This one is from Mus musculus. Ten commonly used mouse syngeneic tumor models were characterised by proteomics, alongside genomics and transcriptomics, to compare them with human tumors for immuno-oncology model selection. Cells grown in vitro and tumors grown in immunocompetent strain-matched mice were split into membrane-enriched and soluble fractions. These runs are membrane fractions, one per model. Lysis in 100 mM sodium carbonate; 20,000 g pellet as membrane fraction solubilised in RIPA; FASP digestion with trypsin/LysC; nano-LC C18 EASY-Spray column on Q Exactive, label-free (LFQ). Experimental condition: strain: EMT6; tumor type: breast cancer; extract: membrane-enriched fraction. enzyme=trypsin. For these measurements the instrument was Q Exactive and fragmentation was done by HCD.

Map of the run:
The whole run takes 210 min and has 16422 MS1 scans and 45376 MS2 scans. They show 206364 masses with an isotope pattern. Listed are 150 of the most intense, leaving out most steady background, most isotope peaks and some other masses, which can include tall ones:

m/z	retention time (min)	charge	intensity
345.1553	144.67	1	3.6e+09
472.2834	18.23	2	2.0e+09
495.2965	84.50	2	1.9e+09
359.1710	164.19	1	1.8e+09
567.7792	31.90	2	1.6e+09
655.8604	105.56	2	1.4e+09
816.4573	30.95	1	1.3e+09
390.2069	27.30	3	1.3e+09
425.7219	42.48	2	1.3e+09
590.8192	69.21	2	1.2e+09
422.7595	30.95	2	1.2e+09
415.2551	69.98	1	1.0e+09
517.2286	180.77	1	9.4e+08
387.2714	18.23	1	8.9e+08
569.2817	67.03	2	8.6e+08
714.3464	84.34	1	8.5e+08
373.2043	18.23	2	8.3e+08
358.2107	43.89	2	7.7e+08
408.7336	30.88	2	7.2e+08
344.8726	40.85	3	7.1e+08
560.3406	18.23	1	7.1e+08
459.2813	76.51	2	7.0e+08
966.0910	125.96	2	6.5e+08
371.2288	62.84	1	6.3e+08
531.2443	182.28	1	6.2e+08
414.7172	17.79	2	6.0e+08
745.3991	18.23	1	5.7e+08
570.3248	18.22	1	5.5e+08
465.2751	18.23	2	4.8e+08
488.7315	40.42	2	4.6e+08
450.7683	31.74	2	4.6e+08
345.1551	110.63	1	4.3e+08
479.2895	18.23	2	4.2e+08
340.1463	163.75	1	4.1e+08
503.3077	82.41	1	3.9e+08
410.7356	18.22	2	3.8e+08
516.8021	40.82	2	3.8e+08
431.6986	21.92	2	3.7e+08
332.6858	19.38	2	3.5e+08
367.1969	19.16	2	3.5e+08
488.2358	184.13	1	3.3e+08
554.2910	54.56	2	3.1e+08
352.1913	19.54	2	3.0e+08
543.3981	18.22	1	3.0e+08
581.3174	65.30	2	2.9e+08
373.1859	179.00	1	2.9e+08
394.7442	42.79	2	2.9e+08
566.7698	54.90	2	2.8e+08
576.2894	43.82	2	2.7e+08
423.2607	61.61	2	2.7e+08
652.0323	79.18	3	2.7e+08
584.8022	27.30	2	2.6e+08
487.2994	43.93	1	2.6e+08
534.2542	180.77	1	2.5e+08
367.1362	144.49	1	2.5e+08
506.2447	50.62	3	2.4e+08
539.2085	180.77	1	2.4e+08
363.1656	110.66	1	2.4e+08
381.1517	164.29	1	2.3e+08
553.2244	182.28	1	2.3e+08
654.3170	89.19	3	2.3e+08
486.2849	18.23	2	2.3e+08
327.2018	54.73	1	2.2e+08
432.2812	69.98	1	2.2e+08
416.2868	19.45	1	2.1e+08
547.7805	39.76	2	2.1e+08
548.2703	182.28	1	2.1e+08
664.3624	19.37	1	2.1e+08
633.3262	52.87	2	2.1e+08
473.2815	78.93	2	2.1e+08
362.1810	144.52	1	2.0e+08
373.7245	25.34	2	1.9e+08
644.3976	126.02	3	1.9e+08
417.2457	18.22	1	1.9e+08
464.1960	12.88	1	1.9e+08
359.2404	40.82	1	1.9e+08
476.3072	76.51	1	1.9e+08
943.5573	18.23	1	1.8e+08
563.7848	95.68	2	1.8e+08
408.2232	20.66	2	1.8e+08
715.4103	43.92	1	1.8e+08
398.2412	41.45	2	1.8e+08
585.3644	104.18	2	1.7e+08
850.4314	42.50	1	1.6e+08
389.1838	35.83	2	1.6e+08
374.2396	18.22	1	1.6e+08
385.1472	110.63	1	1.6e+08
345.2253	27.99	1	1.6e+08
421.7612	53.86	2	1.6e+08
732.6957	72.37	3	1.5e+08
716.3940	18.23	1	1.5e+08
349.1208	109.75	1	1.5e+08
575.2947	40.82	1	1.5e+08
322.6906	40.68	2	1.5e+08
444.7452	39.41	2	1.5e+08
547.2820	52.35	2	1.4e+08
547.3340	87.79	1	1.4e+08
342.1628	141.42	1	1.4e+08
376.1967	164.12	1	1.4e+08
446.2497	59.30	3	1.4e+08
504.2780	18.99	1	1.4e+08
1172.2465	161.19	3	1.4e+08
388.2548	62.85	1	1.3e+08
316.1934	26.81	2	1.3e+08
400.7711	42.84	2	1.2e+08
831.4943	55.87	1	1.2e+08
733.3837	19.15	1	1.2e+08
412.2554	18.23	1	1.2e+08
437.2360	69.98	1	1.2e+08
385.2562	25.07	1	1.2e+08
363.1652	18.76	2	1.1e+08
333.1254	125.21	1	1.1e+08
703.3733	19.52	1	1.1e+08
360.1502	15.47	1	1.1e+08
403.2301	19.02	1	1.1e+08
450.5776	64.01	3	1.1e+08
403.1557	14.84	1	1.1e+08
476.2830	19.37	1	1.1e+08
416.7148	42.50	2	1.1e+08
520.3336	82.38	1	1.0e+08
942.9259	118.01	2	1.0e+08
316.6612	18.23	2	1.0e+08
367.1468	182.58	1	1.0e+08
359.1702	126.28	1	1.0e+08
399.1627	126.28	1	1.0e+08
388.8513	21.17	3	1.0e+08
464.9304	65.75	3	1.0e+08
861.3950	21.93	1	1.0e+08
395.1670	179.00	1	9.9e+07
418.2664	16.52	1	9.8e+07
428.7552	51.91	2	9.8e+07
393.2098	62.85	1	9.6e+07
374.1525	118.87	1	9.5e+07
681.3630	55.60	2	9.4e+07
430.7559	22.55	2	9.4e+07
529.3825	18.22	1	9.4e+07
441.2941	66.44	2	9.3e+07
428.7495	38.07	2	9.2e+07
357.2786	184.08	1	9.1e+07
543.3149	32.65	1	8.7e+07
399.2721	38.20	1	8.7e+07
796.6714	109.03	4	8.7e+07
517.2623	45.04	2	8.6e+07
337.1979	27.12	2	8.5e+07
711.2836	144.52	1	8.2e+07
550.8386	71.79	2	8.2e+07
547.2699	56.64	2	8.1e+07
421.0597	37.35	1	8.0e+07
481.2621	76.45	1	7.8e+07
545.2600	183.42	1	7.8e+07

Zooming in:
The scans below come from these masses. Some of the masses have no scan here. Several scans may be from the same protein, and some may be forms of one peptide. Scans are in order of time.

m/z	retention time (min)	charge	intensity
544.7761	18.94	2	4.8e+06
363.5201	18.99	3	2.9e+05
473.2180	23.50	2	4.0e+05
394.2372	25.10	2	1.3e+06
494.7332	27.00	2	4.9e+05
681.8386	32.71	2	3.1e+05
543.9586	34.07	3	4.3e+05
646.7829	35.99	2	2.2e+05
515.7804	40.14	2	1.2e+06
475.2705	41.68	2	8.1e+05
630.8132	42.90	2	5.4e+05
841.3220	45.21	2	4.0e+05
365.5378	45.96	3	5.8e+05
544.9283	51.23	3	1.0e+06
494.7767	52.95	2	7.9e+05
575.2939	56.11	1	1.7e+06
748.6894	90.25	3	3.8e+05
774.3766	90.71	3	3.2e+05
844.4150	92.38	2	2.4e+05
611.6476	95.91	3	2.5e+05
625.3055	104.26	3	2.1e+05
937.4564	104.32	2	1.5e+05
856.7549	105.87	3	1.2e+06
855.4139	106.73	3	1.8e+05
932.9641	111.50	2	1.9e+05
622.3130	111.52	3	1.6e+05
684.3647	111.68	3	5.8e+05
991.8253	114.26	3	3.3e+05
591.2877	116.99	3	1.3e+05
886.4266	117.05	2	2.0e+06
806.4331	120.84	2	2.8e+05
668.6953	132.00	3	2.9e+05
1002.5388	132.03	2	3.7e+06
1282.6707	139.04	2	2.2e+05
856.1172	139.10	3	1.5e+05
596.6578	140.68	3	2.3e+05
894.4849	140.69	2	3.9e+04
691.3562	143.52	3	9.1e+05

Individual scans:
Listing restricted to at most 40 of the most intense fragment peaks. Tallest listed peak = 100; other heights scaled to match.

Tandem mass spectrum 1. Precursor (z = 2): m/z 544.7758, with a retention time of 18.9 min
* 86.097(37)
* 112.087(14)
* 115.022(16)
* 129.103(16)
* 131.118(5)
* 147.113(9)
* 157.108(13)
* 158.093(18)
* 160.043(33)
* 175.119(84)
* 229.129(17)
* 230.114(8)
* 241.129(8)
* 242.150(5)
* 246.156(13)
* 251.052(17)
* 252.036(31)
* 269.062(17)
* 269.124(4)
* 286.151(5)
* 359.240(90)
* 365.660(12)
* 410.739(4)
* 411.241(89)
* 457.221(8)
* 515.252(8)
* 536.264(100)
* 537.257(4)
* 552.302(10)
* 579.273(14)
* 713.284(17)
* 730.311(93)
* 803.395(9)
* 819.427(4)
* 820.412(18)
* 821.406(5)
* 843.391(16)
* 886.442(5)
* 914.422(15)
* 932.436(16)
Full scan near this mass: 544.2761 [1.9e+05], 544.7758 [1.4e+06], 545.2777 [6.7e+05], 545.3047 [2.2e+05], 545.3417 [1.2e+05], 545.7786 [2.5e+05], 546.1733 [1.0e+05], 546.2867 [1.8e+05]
Peptide matches: {"REQSNDIAR": "near certain, 99%"}
Fragment annotation:
175.119,y_1
246.156,y_2
359.240,y_3
803.395,y_7
932.436,y_8
286.151,b_2
730.311,b_6
365.660,b_6^2
843.391,b_7
157.108,y_1-18
158.093,y_1-17
229.129,y_2-17
269.124,b_2-17
713.284,b_6-17
536.264,precursor-17^2
86.097,imm L/I
112.087,imm R-17

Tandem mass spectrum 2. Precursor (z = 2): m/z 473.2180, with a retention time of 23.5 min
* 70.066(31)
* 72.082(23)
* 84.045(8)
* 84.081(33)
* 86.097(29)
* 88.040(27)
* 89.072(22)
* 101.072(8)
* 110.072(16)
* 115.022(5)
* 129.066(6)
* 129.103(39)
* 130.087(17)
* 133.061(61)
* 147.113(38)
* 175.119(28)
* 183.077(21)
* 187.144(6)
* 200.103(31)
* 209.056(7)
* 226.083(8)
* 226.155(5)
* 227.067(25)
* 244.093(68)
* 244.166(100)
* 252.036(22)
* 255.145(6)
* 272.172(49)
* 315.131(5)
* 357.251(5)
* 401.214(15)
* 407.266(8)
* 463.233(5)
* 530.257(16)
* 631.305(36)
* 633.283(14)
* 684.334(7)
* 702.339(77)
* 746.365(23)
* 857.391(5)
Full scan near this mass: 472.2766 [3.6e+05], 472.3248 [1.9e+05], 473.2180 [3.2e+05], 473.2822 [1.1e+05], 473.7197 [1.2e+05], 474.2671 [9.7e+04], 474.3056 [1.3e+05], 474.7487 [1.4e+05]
Peptide matches: {"DQATEEPR": "near certain, 99%"}
Fragment annotation:
175.119,y_1
272.172,y_2
401.214,y_3
530.257,y_4
631.305,y_5
702.339,y_6
244.093,b_2
315.131,b_3
255.145,y_2-17
684.334,y_6-18
226.083,b_2-18
227.067,b_2-17
88.040,a_1
200.103,internal QA
70.066,imm P
84.045,imm E-18
101.072,imm Q

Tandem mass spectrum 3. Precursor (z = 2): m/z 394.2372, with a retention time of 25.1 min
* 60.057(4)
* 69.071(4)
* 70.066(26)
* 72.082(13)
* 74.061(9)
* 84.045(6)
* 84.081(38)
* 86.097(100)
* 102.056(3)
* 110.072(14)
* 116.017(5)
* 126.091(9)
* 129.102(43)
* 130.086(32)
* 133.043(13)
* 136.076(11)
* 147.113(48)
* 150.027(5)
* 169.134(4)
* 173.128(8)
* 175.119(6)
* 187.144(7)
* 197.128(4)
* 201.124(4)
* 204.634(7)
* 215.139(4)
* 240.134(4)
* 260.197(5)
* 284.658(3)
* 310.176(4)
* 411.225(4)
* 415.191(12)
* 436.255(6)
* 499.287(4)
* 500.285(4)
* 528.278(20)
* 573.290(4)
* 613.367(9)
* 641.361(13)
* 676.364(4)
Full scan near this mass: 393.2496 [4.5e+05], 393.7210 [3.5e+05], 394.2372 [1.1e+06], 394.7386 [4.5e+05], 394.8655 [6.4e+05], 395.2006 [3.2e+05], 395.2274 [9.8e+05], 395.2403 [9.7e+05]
Peptide matches: {"KKDPATK": "long shot, 30%"}
Fragment annotation:
147.113,y_1
641.361,b_6
129.102,y_1-18
130.086,y_1-17
613.367,a_6
70.066,imm P
74.061,imm T
84.081,imm K-17

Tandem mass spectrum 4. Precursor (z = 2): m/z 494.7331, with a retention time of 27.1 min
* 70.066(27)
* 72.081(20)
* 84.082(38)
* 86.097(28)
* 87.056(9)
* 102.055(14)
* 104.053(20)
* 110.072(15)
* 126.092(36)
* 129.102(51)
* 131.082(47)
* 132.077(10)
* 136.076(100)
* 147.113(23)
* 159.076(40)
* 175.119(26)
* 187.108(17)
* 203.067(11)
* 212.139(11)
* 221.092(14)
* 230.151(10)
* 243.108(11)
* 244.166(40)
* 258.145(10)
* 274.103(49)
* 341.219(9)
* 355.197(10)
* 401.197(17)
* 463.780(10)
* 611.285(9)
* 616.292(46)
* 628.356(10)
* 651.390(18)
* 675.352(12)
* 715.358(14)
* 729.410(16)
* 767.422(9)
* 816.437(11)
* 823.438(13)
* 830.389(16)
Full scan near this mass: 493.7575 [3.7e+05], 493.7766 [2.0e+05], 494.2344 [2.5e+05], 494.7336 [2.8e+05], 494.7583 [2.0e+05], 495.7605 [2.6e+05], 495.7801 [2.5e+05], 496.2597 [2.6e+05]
Peptide matches: {"SADVGGEEPK": "near certain, 99%"}
Fragment annotation:
147.113,y_1
244.166,y_2
616.292,y_6
715.358,y_7
830.389,y_8
159.076,b_2
274.103,b_3
129.102,y_1-18
355.197,y_3-18
131.082,a_2
70.066,imm P
72.081,imm V
84.082,imm K-17
102.055,imm E

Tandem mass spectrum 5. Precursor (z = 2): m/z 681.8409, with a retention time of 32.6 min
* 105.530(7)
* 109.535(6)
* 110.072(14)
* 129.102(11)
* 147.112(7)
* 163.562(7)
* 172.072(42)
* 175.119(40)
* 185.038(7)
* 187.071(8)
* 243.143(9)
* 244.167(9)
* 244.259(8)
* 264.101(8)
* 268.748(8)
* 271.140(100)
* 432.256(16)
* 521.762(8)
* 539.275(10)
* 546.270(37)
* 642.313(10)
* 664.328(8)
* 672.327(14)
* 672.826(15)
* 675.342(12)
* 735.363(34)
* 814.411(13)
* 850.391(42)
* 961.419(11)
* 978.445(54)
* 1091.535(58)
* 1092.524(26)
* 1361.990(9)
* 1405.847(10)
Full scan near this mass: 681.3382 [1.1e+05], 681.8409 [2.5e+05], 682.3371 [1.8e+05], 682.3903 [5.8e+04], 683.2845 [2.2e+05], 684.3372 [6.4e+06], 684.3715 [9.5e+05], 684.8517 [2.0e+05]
Peptide matches: {"NGVLQDSTDKER selected as M+1": "near certain, 99%"}
Fragment annotation:
175.119,y_1
432.256,y_3
735.363,y_6
850.391,y_7
978.445,y_8
1091.535,y_9
546.270,y_9^2
172.072,b_2
271.140,b_3
961.419,y_8-17
243.143,a_3
672.327,precursor-18^2
672.826,precursor-17^2

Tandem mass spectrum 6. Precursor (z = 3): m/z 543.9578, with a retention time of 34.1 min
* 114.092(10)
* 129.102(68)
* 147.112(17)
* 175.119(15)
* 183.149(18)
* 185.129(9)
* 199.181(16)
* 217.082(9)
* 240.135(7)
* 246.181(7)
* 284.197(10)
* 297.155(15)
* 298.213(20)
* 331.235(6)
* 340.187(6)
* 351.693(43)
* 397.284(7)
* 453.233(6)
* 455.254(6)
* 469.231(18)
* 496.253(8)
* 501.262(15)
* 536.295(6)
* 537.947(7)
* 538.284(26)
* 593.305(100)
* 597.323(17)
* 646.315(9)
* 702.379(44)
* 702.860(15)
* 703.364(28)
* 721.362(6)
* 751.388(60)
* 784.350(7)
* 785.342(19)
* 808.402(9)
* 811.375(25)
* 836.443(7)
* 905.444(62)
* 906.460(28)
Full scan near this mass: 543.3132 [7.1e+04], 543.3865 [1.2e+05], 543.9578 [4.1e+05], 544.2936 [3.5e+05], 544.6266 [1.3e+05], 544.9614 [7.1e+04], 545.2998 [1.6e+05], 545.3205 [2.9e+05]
Peptide matches: {"KPLEEKPSQPYSAR": "near certain, 99%"}
Fragment annotation:
175.119,y_1
496.253,y_4
593.305,y_5
297.155,y_5^2
721.362,y_6
808.402,y_7
905.444,y_8
453.233,y_8^2
646.315,y_11^2
702.860,y_12^2
751.388,y_13^2
501.262,y_13^3
597.323,b_5
455.254,b_8^2
537.947,precursor-18^3
538.284,precursor-17^3
340.187,internal PLE
469.231,internal PLEE

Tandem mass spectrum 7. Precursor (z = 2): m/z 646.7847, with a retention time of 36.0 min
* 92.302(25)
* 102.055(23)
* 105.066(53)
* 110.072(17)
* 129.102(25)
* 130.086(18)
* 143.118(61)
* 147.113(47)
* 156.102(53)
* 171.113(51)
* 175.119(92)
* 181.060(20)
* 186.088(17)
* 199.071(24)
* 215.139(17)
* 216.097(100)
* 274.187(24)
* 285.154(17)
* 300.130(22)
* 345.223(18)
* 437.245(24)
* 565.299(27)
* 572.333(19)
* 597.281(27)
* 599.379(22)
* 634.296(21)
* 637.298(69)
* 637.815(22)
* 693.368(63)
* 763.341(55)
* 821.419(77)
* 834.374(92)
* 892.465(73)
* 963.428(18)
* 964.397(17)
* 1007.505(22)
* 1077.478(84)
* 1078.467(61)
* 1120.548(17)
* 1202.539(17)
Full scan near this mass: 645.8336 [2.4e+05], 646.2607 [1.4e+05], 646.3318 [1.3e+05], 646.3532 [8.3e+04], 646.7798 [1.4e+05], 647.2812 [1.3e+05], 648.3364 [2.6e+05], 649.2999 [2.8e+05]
Peptide matches: {"SQNEAEC(cam)EGLR": "near certain, 99%"}
Fragment annotation:
175.119,y_1
345.223,y_3
634.296,y_5
763.341,y_6
834.374,y_7
963.428,y_8
1077.478,y_9
216.097,b_2
199.071,b_2-17
102.055,imm E
Likely interfering peptide: VANNAQQQYVR [z=2] - b_2 171.113, y_2 274.187, b_3 285.154, y_5 693.368, y_7 892.465, y_9 1120.548

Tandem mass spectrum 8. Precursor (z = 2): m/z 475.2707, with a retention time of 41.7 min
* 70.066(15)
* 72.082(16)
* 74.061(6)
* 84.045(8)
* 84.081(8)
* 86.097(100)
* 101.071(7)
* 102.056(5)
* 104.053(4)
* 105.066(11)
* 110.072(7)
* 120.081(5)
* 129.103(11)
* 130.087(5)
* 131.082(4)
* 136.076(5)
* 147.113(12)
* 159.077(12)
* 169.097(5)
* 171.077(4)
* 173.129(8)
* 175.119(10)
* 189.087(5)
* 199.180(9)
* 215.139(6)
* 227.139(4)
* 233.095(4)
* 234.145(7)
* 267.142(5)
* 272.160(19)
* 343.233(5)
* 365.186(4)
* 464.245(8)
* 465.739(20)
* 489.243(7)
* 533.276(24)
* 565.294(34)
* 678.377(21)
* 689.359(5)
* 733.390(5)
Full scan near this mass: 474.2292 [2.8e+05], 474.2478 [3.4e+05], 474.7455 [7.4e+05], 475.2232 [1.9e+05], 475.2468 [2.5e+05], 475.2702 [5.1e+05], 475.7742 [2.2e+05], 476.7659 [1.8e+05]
Peptide matches: {"TGLITTTSR": "near certain, 99%"}
Fragment annotation:
175.119,y_1
464.245,y_4
565.294,y_5
678.377,y_6
159.077,b_2
272.160,b_3
74.061,a_1
131.082,a_2
171.077,internal TS-18
189.087,internal TS
215.139,internal IT
86.097,imm L/I

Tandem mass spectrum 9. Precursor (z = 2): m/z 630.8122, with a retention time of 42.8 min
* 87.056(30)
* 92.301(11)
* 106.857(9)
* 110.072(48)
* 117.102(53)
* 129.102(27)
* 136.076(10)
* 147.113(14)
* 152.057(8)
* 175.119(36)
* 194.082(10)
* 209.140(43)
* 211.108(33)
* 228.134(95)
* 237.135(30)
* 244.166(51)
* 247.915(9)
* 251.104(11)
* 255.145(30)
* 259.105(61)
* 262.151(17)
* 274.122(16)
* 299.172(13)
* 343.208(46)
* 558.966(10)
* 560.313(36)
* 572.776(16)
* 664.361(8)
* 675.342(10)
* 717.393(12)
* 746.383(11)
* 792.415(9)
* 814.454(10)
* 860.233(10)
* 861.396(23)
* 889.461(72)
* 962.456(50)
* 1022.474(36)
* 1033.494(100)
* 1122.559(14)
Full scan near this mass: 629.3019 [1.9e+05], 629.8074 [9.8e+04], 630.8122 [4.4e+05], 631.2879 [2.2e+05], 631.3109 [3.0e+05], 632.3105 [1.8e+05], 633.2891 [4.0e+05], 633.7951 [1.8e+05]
Peptide matches: {"VQATDADTGLNR": "near certain, 99%"}
Fragment annotation:
175.119,y_1
560.313,y_5
675.342,y_6
746.383,y_7
962.456,y_9
1033.494,y_10
228.134,b_2
299.172,b_3
211.108,b_2-17
87.056,imm N

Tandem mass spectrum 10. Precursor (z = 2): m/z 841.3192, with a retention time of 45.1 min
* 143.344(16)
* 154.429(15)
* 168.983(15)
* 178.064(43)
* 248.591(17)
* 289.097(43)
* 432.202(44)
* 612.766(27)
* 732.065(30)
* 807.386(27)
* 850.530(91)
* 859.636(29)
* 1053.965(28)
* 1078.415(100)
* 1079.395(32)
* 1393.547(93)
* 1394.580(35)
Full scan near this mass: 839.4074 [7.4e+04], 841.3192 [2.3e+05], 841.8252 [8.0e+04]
Peptide matches: {"C(cam)QSDIDEC(cam)AGNPC(cam)R": "very likely, 90%"}
Fragment annotation:
432.202,y_3
1078.415,y_9
1393.547,y_12
289.097,b_2

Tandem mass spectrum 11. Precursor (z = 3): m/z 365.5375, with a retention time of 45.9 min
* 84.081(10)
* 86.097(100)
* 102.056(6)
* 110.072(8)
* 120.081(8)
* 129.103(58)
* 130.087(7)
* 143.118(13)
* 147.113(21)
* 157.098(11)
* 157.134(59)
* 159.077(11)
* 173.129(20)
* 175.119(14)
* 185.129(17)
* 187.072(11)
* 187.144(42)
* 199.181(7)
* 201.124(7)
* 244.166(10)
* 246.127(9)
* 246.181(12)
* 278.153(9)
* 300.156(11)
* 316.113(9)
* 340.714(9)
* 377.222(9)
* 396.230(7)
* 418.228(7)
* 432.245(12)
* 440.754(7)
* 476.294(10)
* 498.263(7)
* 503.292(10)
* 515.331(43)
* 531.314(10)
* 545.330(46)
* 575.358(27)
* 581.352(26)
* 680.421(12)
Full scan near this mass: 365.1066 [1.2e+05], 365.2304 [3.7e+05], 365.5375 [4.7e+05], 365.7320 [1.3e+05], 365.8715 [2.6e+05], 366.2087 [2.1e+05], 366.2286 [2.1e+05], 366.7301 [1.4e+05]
Peptide matches: {"VDAEVGHVIR": "near certain, 99%"}
Fragment annotation:
175.119,y_1
581.352,y_5
680.421,y_6
340.714,y_6^2
440.754,y_8^2
498.263,y_9^2
396.230,y_7-18^2
432.245,y_8-17^2
300.156,internal AEV
316.113,internal DAE
86.097,imm L/I
102.056,imm E
110.072,imm H

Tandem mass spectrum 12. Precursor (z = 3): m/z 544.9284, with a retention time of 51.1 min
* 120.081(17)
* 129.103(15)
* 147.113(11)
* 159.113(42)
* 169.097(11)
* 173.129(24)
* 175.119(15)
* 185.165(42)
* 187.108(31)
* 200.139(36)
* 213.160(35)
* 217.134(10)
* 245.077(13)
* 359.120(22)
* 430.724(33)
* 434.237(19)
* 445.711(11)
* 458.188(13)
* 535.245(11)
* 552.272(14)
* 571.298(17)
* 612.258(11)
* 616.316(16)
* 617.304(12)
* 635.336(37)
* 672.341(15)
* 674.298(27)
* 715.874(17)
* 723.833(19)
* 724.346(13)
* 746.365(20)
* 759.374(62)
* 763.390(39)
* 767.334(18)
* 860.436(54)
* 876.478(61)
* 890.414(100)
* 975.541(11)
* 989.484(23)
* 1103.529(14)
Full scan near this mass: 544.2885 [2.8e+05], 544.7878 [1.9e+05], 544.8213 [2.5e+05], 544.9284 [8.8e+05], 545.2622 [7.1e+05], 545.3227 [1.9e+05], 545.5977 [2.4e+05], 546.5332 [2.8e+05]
Peptide matches: {"VSVDENVMSTHSTAR": "near certain, 99%"}
Fragment annotation:
175.119,y_1
434.237,y_4
571.298,y_5
672.341,y_6
759.374,y_7
890.414,y_8
445.711,y_8^2
989.484,y_9
1103.529,y_10
552.272,y_10^2
674.298,y_12^2
723.833,y_13^2
187.108,b_2
169.097,b_2-18
159.113,a_2
245.077,internal DE
359.120,internal DEN
458.188,internal VDEN

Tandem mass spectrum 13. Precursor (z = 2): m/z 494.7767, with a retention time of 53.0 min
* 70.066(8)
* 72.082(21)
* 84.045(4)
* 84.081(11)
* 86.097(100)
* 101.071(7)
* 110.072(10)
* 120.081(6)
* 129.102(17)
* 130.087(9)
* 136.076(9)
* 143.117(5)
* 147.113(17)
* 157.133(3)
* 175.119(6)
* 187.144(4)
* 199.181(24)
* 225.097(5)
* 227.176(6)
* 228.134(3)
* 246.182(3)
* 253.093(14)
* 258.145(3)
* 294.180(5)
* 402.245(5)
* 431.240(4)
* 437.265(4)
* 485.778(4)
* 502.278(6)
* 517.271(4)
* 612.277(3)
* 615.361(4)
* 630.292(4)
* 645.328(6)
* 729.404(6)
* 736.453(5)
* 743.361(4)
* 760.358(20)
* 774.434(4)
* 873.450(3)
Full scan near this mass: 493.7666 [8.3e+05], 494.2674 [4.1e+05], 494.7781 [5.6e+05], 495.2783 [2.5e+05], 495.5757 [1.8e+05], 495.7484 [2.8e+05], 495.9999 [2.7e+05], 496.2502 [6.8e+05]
Peptide matches: {"DHYTLIVK": "near certain, 99%"}
Fragment annotation:
147.113,y_1
246.182,y_2
736.453,y_6
437.265,y_7^2
253.093,b_2
630.292,b_5
743.361,b_6
129.102,y_1-18
130.087,y_1-17
612.277,b_5-18
225.097,a_2
485.778,precursor-18^2
199.181,internal LI-28
227.176,internal LI
72.082,imm V
84.081,imm K-17
86.097,imm L/I
110.072,imm H
136.076,imm Y
Likely interfering peptide: SGLNIAHFK [z=2] - b_3 258.145, y_2 294.180, y_3 431.240, y_4 502.278, y_5 615.361, y_6 729.404

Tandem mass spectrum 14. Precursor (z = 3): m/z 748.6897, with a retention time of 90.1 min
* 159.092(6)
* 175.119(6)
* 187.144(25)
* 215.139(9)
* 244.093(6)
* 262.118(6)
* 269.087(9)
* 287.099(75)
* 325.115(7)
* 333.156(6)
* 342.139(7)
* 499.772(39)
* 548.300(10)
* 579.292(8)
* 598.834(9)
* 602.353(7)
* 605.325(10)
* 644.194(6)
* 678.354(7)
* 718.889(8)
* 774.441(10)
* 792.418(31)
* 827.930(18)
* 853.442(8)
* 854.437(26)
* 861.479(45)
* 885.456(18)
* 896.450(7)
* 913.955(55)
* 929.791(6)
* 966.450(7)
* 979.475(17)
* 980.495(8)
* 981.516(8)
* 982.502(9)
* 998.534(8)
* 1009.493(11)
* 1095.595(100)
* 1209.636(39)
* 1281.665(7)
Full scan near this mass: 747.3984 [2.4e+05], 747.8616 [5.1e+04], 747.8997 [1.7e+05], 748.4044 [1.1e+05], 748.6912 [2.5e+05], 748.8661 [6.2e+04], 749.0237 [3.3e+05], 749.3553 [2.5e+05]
Peptide matches: {"DGNMGDAFNINPHSGSIITQR": "near certain, 99%"}
Fragment annotation:
175.119,y_1
774.441,y_7
861.479,y_8
998.534,y_9
499.772,y_9^2
1095.595,y_10
548.300,y_10^2
1209.636,y_11
605.325,y_11^2
718.889,y_13^2
792.418,y_14^2
827.930,y_15^2
885.456,y_16^2
913.955,y_17^2
979.475,y_18^2
287.099,b_3
981.516,y_9-17
269.087,b_3-18
644.194,b_7-17
187.144,internal IT-28
215.139,internal IT
244.093,internal GDA
262.118,internal FN
333.156,internal AFN
579.292,internal PHSGSI

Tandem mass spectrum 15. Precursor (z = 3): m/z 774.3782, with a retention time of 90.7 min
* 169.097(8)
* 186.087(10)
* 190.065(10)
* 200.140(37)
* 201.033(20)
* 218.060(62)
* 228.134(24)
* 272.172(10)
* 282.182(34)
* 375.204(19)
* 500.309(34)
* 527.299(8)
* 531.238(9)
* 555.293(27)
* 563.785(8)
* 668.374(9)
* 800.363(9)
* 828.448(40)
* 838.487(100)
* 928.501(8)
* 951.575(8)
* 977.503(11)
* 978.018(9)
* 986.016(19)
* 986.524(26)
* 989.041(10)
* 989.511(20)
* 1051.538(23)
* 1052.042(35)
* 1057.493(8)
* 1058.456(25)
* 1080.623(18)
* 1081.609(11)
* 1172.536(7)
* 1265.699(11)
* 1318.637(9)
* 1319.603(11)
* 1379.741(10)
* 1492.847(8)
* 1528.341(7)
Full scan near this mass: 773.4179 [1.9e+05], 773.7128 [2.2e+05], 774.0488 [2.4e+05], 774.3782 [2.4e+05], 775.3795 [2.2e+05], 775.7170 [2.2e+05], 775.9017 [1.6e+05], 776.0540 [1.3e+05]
Peptide matches: {"GC(cam)MDSIYLNGQELPLNNKPR selected as M+2": "near certain, 99%"}
Fragment annotation:
272.172,y_2
838.487,y_7
951.575,y_8
1080.623,y_9
1265.699,y_11
1379.741,y_12
828.448,y_14^2
928.501,y_16^2
986.016,y_17^2
1051.538,y_18^2
218.060,b_2
977.503,y_17-17^2
190.065,a_2
186.087,internal GQ
200.140,internal LN-28
228.134,internal LN
986.524,y_17^2 13C
1052.042,y_18^2 13C

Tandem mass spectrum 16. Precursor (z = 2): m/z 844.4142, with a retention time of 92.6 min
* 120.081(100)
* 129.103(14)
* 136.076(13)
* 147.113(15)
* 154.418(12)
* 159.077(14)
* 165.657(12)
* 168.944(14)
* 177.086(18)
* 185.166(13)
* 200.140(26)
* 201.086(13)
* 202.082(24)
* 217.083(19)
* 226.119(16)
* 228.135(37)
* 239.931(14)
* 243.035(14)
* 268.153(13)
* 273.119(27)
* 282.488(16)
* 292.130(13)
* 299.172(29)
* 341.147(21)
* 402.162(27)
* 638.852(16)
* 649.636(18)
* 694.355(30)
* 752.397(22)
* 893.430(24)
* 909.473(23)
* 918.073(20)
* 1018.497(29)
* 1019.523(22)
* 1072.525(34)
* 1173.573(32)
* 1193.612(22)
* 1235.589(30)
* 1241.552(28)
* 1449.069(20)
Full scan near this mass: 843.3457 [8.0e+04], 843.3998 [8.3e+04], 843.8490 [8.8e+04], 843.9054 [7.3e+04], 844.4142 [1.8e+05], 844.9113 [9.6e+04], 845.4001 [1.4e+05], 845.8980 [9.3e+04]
Peptide matches: {"SNAEITYTLFGSGAEK": "very likely, 90%"}
Fragment annotation:
147.113,y_1
909.473,y_9
1072.525,y_10
1173.573,y_11
202.082,b_2
273.119,b_3
402.162,b_4
129.103,y_1-18
292.130,internal FGS
120.081,imm F
136.076,imm Y

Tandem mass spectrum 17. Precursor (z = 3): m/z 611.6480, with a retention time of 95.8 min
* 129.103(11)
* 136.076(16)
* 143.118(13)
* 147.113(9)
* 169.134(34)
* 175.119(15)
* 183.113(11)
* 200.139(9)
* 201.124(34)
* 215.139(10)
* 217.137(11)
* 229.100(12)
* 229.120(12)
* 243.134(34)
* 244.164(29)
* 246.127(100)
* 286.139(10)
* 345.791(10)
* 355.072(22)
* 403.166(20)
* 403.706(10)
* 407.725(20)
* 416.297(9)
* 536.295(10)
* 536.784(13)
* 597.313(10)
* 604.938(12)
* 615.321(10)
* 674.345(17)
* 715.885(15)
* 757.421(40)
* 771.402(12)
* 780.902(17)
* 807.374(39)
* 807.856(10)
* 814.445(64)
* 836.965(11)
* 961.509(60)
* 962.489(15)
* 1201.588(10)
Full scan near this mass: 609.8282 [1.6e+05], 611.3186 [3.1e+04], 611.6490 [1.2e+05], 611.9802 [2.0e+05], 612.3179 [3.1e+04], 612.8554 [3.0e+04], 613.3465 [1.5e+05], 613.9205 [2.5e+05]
Peptide matches: {"C(cam)LELVEQFGPDELRK": "near certain, 99%"}
Fragment annotation:
147.113,y_1
416.297,y_3
757.421,y_6
814.445,y_7
407.725,y_7^2
961.509,y_8
715.885,y_12^2
403.166,b_3
615.321,b_5
129.103,y_1-18
200.139,y_3-17^2
1201.588,y_10-17
771.402,y_13-18^2
597.313,b_5-18
246.127,a_2
201.124,internal VE-28
215.139,internal LE-28
229.120,internal VE
243.134,internal LE

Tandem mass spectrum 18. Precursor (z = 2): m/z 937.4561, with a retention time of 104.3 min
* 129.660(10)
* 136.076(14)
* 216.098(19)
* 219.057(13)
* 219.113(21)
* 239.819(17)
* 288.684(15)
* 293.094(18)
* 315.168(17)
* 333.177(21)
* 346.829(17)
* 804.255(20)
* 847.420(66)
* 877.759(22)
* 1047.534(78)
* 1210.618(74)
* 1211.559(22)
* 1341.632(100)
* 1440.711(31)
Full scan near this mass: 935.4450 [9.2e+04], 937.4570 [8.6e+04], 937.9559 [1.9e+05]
Peptide matches: {"AFSQVMYSITEGNIGEK": "very likely, 90%"}
Fragment annotation:
333.177,y_3
847.420,y_8
1047.534,y_10
1341.632,y_12
1440.711,y_13
219.113,b_2
315.168,y_3-18
216.098,internal SQ
136.076,imm Y

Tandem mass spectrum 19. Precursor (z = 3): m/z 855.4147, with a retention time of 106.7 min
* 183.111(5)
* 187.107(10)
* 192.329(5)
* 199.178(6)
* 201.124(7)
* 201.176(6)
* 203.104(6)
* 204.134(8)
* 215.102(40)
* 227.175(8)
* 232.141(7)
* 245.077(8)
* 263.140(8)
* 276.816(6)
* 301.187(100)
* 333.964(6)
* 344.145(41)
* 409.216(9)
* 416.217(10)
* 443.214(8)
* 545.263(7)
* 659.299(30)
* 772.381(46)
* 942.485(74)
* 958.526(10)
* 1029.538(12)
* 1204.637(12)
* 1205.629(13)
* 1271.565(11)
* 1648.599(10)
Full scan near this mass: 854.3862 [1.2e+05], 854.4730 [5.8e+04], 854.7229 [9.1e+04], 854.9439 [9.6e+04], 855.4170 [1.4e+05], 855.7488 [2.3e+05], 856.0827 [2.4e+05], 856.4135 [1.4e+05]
Peptide matches: {"VDEVNWSHWNQNLGIINEDPGK": "very likely, 90%"}
Fragment annotation:
204.134,y_2
301.187,y_3
416.217,y_4
659.299,y_6
772.381,y_7
942.485,y_9
215.102,b_2
344.145,b_3
443.214,b_4
187.107,a_2
199.178,internal II-28
227.175,internal II
245.077,internal DE

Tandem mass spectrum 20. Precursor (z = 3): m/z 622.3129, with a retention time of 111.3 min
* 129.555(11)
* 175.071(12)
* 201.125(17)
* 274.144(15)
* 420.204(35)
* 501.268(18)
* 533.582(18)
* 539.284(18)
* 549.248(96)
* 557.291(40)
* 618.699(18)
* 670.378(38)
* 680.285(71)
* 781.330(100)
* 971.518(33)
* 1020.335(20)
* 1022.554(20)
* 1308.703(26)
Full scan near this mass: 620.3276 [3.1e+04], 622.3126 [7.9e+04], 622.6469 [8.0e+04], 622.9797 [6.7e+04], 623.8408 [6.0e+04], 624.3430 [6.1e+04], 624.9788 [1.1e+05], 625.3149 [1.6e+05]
Peptide matches: {"SPTTGIIVSDLTMEMNR": "very likely, 90%"}
Fragment annotation:
420.204,y_3
549.248,y_4
680.285,y_5
781.330,y_6
557.291,b_6
670.378,b_7
971.518,b_10
539.284,b_6-18

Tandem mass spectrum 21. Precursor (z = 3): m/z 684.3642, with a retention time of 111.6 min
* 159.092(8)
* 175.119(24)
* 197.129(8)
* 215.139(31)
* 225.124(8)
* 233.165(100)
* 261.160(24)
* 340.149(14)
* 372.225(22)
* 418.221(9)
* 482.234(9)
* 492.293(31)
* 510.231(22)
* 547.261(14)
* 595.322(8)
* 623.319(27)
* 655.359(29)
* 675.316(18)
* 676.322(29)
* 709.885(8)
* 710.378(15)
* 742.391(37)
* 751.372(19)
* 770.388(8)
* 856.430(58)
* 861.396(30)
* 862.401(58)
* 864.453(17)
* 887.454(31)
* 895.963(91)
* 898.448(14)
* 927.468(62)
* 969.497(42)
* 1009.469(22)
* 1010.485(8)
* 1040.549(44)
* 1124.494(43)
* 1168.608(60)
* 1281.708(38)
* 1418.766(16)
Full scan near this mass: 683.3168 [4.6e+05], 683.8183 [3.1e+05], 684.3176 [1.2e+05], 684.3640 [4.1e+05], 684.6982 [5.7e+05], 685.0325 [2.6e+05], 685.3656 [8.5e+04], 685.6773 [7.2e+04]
Peptide matches: {"LFGSVEHLQLANSYGLFR": "near certain, 99%"}
Fragment annotation:
175.119,y_1
492.293,y_4
655.359,y_5
742.391,y_6
856.430,y_7
927.468,y_8
1040.549,y_9
1168.608,y_10
1281.708,y_11
1418.766,y_12
709.885,y_12^2
895.963,y_16^2
969.497,y_17^2
261.160,b_2
770.388,b_7
887.454,y_16-17^2
233.165,a_2

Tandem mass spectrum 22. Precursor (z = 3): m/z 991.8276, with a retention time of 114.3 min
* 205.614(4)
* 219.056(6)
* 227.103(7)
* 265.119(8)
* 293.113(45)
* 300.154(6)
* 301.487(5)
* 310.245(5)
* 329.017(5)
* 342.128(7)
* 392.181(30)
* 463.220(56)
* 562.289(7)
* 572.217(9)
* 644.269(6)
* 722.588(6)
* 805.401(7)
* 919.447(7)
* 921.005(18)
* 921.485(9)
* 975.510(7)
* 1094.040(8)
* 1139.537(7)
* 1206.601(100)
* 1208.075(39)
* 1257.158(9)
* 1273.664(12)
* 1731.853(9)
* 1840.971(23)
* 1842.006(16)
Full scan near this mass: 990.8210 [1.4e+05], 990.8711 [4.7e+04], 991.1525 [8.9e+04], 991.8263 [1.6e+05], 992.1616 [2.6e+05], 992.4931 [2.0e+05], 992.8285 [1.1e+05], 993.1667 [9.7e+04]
Peptide matches: {"YEVAVPEDTEPEVEILQISAVDRDEK": "very likely, 90%"}
Fragment annotation:
919.447,y_8
1273.664,y_11
1840.971,y_16
1206.601,y_21^2
293.113,b_2
392.181,b_3
463.220,b_4
562.289,b_5
265.119,a_2
227.103,internal PE
300.154,internal EVA
342.128,internal PED
572.217,internal PEDTE

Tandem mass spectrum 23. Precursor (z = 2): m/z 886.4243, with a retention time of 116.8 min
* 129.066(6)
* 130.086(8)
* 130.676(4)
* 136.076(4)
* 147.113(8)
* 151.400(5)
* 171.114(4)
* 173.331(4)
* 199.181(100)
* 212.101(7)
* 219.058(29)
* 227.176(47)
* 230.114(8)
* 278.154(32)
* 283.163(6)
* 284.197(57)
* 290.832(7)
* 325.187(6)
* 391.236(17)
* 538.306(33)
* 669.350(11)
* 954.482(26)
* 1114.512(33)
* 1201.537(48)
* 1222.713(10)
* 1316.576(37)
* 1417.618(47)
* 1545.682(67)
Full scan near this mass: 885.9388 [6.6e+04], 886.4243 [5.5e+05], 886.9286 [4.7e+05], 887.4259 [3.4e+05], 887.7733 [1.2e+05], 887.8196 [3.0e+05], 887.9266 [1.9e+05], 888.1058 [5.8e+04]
Peptide matches: {"IIGATDSC(cam)GDLMFLMK": "near certain, 99%"}
Fragment annotation:
147.113,y_1
278.154,y_2
391.236,y_3
538.306,y_4
669.350,y_5
954.482,y_8
1114.512,y_9
1201.537,y_10
1316.576,y_11
1417.618,y_12
1545.682,y_14
227.176,b_2
284.197,b_3
130.086,y_1-17
199.181,a_2
129.066,internal GA
171.114,internal IG
230.114,internal GAT

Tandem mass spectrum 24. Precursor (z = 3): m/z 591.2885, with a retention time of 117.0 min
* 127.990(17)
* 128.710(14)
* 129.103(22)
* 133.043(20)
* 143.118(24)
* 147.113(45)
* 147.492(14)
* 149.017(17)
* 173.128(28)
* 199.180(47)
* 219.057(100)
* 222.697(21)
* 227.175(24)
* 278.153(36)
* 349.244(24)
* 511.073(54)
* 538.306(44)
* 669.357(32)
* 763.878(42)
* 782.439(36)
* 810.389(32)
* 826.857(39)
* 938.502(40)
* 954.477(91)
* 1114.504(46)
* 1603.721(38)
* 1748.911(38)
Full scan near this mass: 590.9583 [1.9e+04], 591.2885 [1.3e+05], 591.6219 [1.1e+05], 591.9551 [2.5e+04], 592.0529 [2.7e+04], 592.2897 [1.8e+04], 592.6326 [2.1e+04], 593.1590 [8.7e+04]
Same neutral mass as scan 23, in a different charge state and at about the same time. Recurring here: scan 23's b_2, y_1, y_2, y_4, y_8 and y_9.
Peptide matches: {"IIGATDSC(cam)GDLMFLMK": "near certain, 99%"}
Fragment annotation:
147.113,y_1
278.153,y_2
538.306,y_4
782.439,y_6
954.477,y_8
1114.504,y_9
227.175,b_2
129.103,y_1-18
199.180,a_2
133.043,imm C(cam)

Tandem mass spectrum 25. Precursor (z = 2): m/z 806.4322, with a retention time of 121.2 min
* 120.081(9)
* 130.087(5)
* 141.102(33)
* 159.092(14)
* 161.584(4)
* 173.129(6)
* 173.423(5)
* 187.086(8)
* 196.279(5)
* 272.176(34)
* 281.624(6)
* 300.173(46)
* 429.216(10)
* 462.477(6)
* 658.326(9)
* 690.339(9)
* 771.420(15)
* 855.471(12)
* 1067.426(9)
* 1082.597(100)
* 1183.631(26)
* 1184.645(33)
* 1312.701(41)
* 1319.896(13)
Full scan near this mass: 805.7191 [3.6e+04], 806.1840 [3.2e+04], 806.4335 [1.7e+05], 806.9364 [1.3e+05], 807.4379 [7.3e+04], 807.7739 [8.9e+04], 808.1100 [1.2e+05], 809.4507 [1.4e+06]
Peptide matches: {"LWETPTLLWEAPR": "near certain, 99%"}
Fragment annotation:
272.176,y_2
658.326,y_5
771.420,y_6
1082.597,y_9
1183.631,y_10
1312.701,y_11
300.173,b_2
429.216,b_3
159.092,imm W

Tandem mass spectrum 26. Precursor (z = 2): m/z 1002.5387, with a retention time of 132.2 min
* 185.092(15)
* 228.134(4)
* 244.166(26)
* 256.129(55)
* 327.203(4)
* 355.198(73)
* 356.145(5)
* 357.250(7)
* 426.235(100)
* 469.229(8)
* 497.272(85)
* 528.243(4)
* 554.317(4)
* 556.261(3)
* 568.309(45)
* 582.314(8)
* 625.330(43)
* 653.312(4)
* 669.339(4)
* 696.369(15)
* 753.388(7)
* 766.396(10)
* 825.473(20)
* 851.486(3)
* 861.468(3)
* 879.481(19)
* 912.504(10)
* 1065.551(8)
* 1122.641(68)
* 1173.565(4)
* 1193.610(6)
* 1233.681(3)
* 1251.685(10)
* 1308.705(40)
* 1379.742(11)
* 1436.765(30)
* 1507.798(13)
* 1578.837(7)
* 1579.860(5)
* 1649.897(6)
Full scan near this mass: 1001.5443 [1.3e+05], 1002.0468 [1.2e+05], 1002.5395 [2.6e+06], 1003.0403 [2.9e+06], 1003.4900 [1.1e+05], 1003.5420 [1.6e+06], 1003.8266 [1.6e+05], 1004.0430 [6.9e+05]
Peptide matches: {"(ac)-AAAVAAAGAGEPLSPEELLPK": "near certain, 99%"}
Fragment annotation:
244.166,y_2
357.250,y_3
825.473,y_7
912.504,y_8
1122.641,y_10
1251.685,y_11
1308.705,y_12
1379.742,y_13
1436.765,y_14
1507.798,y_15
1578.837,y_16
185.092,b_2
256.129,b_3
355.198,b_4
426.235,b_5
497.272,b_6
568.309,b_7
625.330,b_8
696.369,b_9
753.388,b_10
1233.681,y_11-18
228.134,a_3
327.203,a_4
356.145,internal PEE
469.229,internal PEEL
582.314,internal PEELL
653.312,internal PLSPEE

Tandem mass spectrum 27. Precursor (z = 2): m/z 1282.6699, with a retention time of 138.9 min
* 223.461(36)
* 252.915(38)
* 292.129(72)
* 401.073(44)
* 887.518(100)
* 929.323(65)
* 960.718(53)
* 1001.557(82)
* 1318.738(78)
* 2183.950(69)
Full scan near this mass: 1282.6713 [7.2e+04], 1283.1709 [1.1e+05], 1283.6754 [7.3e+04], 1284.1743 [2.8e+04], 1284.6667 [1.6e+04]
Peptide matches: {"YQIEAGNELDLFGLNPSSGVLSLK": "toss-up, 60%"}
Fragment annotation:
887.518,y_9
1001.557,y_10
1318.738,y_13
292.129,b_2

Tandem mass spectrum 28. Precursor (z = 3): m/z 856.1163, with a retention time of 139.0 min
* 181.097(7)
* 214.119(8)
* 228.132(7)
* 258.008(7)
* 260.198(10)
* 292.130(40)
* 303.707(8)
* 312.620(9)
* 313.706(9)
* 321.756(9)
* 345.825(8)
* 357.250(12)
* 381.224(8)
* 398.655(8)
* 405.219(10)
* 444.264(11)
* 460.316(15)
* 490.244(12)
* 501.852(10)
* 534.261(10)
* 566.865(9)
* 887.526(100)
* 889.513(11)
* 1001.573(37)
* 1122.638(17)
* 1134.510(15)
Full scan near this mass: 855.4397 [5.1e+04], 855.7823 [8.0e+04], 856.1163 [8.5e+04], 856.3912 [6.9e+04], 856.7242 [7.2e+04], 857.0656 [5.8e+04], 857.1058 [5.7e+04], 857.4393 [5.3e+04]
Peptide matches: {"YQIEAGNELDLFGLNPSSGVLSLK selected as M+2": "likely, 70%", "YQIEAGN(deam)ELDLFGLNPSSGVLSLK selected as M+1": "long shot, 15%"}
The 1 Da shift has two readings: isotope or deamidation.
Fragment annotation (first sequence):
260.198,y_2
460.316,y_4
887.526,y_9
444.264,y_9^2
1001.573,y_10
292.130,b_2
405.219,b_3
534.261,b_4

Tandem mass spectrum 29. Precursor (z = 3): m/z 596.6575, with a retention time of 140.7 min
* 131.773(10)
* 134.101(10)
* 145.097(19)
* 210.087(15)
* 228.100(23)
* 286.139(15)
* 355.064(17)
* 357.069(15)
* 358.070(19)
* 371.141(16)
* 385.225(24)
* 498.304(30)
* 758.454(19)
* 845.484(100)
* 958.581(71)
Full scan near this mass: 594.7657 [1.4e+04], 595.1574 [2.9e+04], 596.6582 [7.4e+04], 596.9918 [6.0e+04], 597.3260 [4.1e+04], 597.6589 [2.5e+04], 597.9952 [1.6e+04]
Peptide matches: {"GSTADLDGLLSFLLTHK": "very likely, 90%"}
Fragment annotation:
385.225,y_3
498.304,y_4
758.454,y_6
845.484,y_7
958.581,y_8
228.100,b_3-18
286.139,internal LDG

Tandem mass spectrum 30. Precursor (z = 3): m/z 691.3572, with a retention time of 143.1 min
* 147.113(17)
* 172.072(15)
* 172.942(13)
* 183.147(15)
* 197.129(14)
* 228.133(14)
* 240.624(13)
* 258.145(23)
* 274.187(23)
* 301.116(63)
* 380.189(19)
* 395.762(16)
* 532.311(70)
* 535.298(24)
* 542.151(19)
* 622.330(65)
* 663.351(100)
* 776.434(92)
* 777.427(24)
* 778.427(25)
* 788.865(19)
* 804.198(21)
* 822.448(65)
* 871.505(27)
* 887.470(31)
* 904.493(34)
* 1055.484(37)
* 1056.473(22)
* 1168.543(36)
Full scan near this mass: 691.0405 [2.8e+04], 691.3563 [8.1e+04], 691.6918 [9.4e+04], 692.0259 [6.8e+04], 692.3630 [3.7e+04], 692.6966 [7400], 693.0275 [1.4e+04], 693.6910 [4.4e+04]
Peptide matches: no reliable match

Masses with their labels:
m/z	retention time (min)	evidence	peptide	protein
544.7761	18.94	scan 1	REQSNDIAR	Cbx5
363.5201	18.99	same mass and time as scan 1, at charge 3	REQSNDIAR	Cbx5
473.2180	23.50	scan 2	DQATEEPR	Fat1
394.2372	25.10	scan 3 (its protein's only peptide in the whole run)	KKDPATK (only a guess)	Cpn1, if the peptide is right (rests on one peptide)
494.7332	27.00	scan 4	SADVGGEEPK	Nasp
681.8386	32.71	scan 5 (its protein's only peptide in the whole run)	NGVLQDSTDKER selected as M+1	Slc5a6 (rests on one peptide)
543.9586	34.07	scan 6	KPLEEKPSQPYSAR	Fat1
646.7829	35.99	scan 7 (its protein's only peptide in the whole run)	SQNEAEC(cam)EGLR	Prc1 (rests on one peptide)
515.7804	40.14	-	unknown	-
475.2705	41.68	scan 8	TGLITTTSR	Fat1
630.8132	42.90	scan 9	VQATDADTGLNR	Fat1
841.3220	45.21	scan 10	C(cam)QSDIDEC(cam)AGNPC(cam)R	Fat1
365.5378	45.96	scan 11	VDAEVGHVIR	Fat1
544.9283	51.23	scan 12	VSVDENVMSTHSTAR	Fat1
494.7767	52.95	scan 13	DHYTLIVK	Fat1
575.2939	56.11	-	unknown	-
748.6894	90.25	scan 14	DGNMGDAFNINPHSGSIITQR	Fat1
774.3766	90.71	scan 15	GC(cam)MDSIYLNGQELPLNNKPR selected as M+2	Fat1
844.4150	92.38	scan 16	SNAEITYTLFGSGAEK	Fat1
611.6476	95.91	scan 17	C(cam)LELVEQFGPDELRK	Tbrg4
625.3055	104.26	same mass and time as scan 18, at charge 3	AFSQVMYSITEGNIGEK	Fat1
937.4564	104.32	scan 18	AFSQVMYSITEGNIGEK	Fat1
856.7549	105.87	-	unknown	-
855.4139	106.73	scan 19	VDEVNWSHWNQNLGIINEDPGK	Trpv4
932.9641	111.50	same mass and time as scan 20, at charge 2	SPTTGIIVSDLTMEMNR	Pop1
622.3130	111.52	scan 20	SPTTGIIVSDLTMEMNR	Pop1
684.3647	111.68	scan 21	LFGSVEHLQLANSYGLFR	Lmf2
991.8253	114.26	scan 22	YEVAVPEDTEPEVEILQISAVDRDEK	Fat1
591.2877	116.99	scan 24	IIGATDSC(cam)GDLMFLMK	Cbx5
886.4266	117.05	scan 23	IIGATDSC(cam)GDLMFLMK	Cbx5
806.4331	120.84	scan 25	LWETPTLLWEAPR	Lmf2
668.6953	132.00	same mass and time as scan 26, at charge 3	(ac)-AAAVAAAGAGEPLSPEELLPK	Tomm22
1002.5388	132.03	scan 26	(ac)-AAAVAAAGAGEPLSPEELLPK	Tomm22
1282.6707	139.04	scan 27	YQIEAGNELDLFGLNPSSGVLSLK (uncertain)	Fat1, if the peptide is right
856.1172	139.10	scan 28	YQIEAGNELDLFGLNPSSGVLSLK selected as M+2 (uncertain)	Fat1
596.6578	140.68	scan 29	GSTADLDGLLSFLLTHK	Trpv4
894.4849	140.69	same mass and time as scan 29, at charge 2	GSTADLDGLLSFLLTHK	Trpv4
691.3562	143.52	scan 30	unknown	-

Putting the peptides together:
- Scans 1, 23 and 24: 2 peptides of Chromobox protein homolog 5 (Cbx5, Q61686). These scans cover residues 107-115 and 126-141 of its 191 residues.
- Scans 2, 6, 8, 9, 10, 11, 12, 13, 14, 15, 16, 18, 22 and 28: 14 peptides of FAT atypical cadherin 1 (Fat1, A0A1L1SQU7). These scans cover residues 115-122, 605-628, 900-907, 1194-1202, 1486-1511, 1728-1748, 1935-1951, 2117-2126, 3079-3094, 3172-3183, 3777-3791, 4000-4019, 4149-4162 and 4371-4384 of its 4645 residues. Scan 27 may belong here too.
- Scans 19 and 29: 2 peptides of Transient receptor potential cation channel subfamily V member 4 (Trpv4, Q9EPK8). These scans cover residues 161-177 and 780-801 of its 871 residues.
- Scans 21 and 25: 2 peptides of Lipase maturation factor 2 (Lmf2, Q8C3X8). These scans cover residues 57-69 and 438-455 of its 702 residues.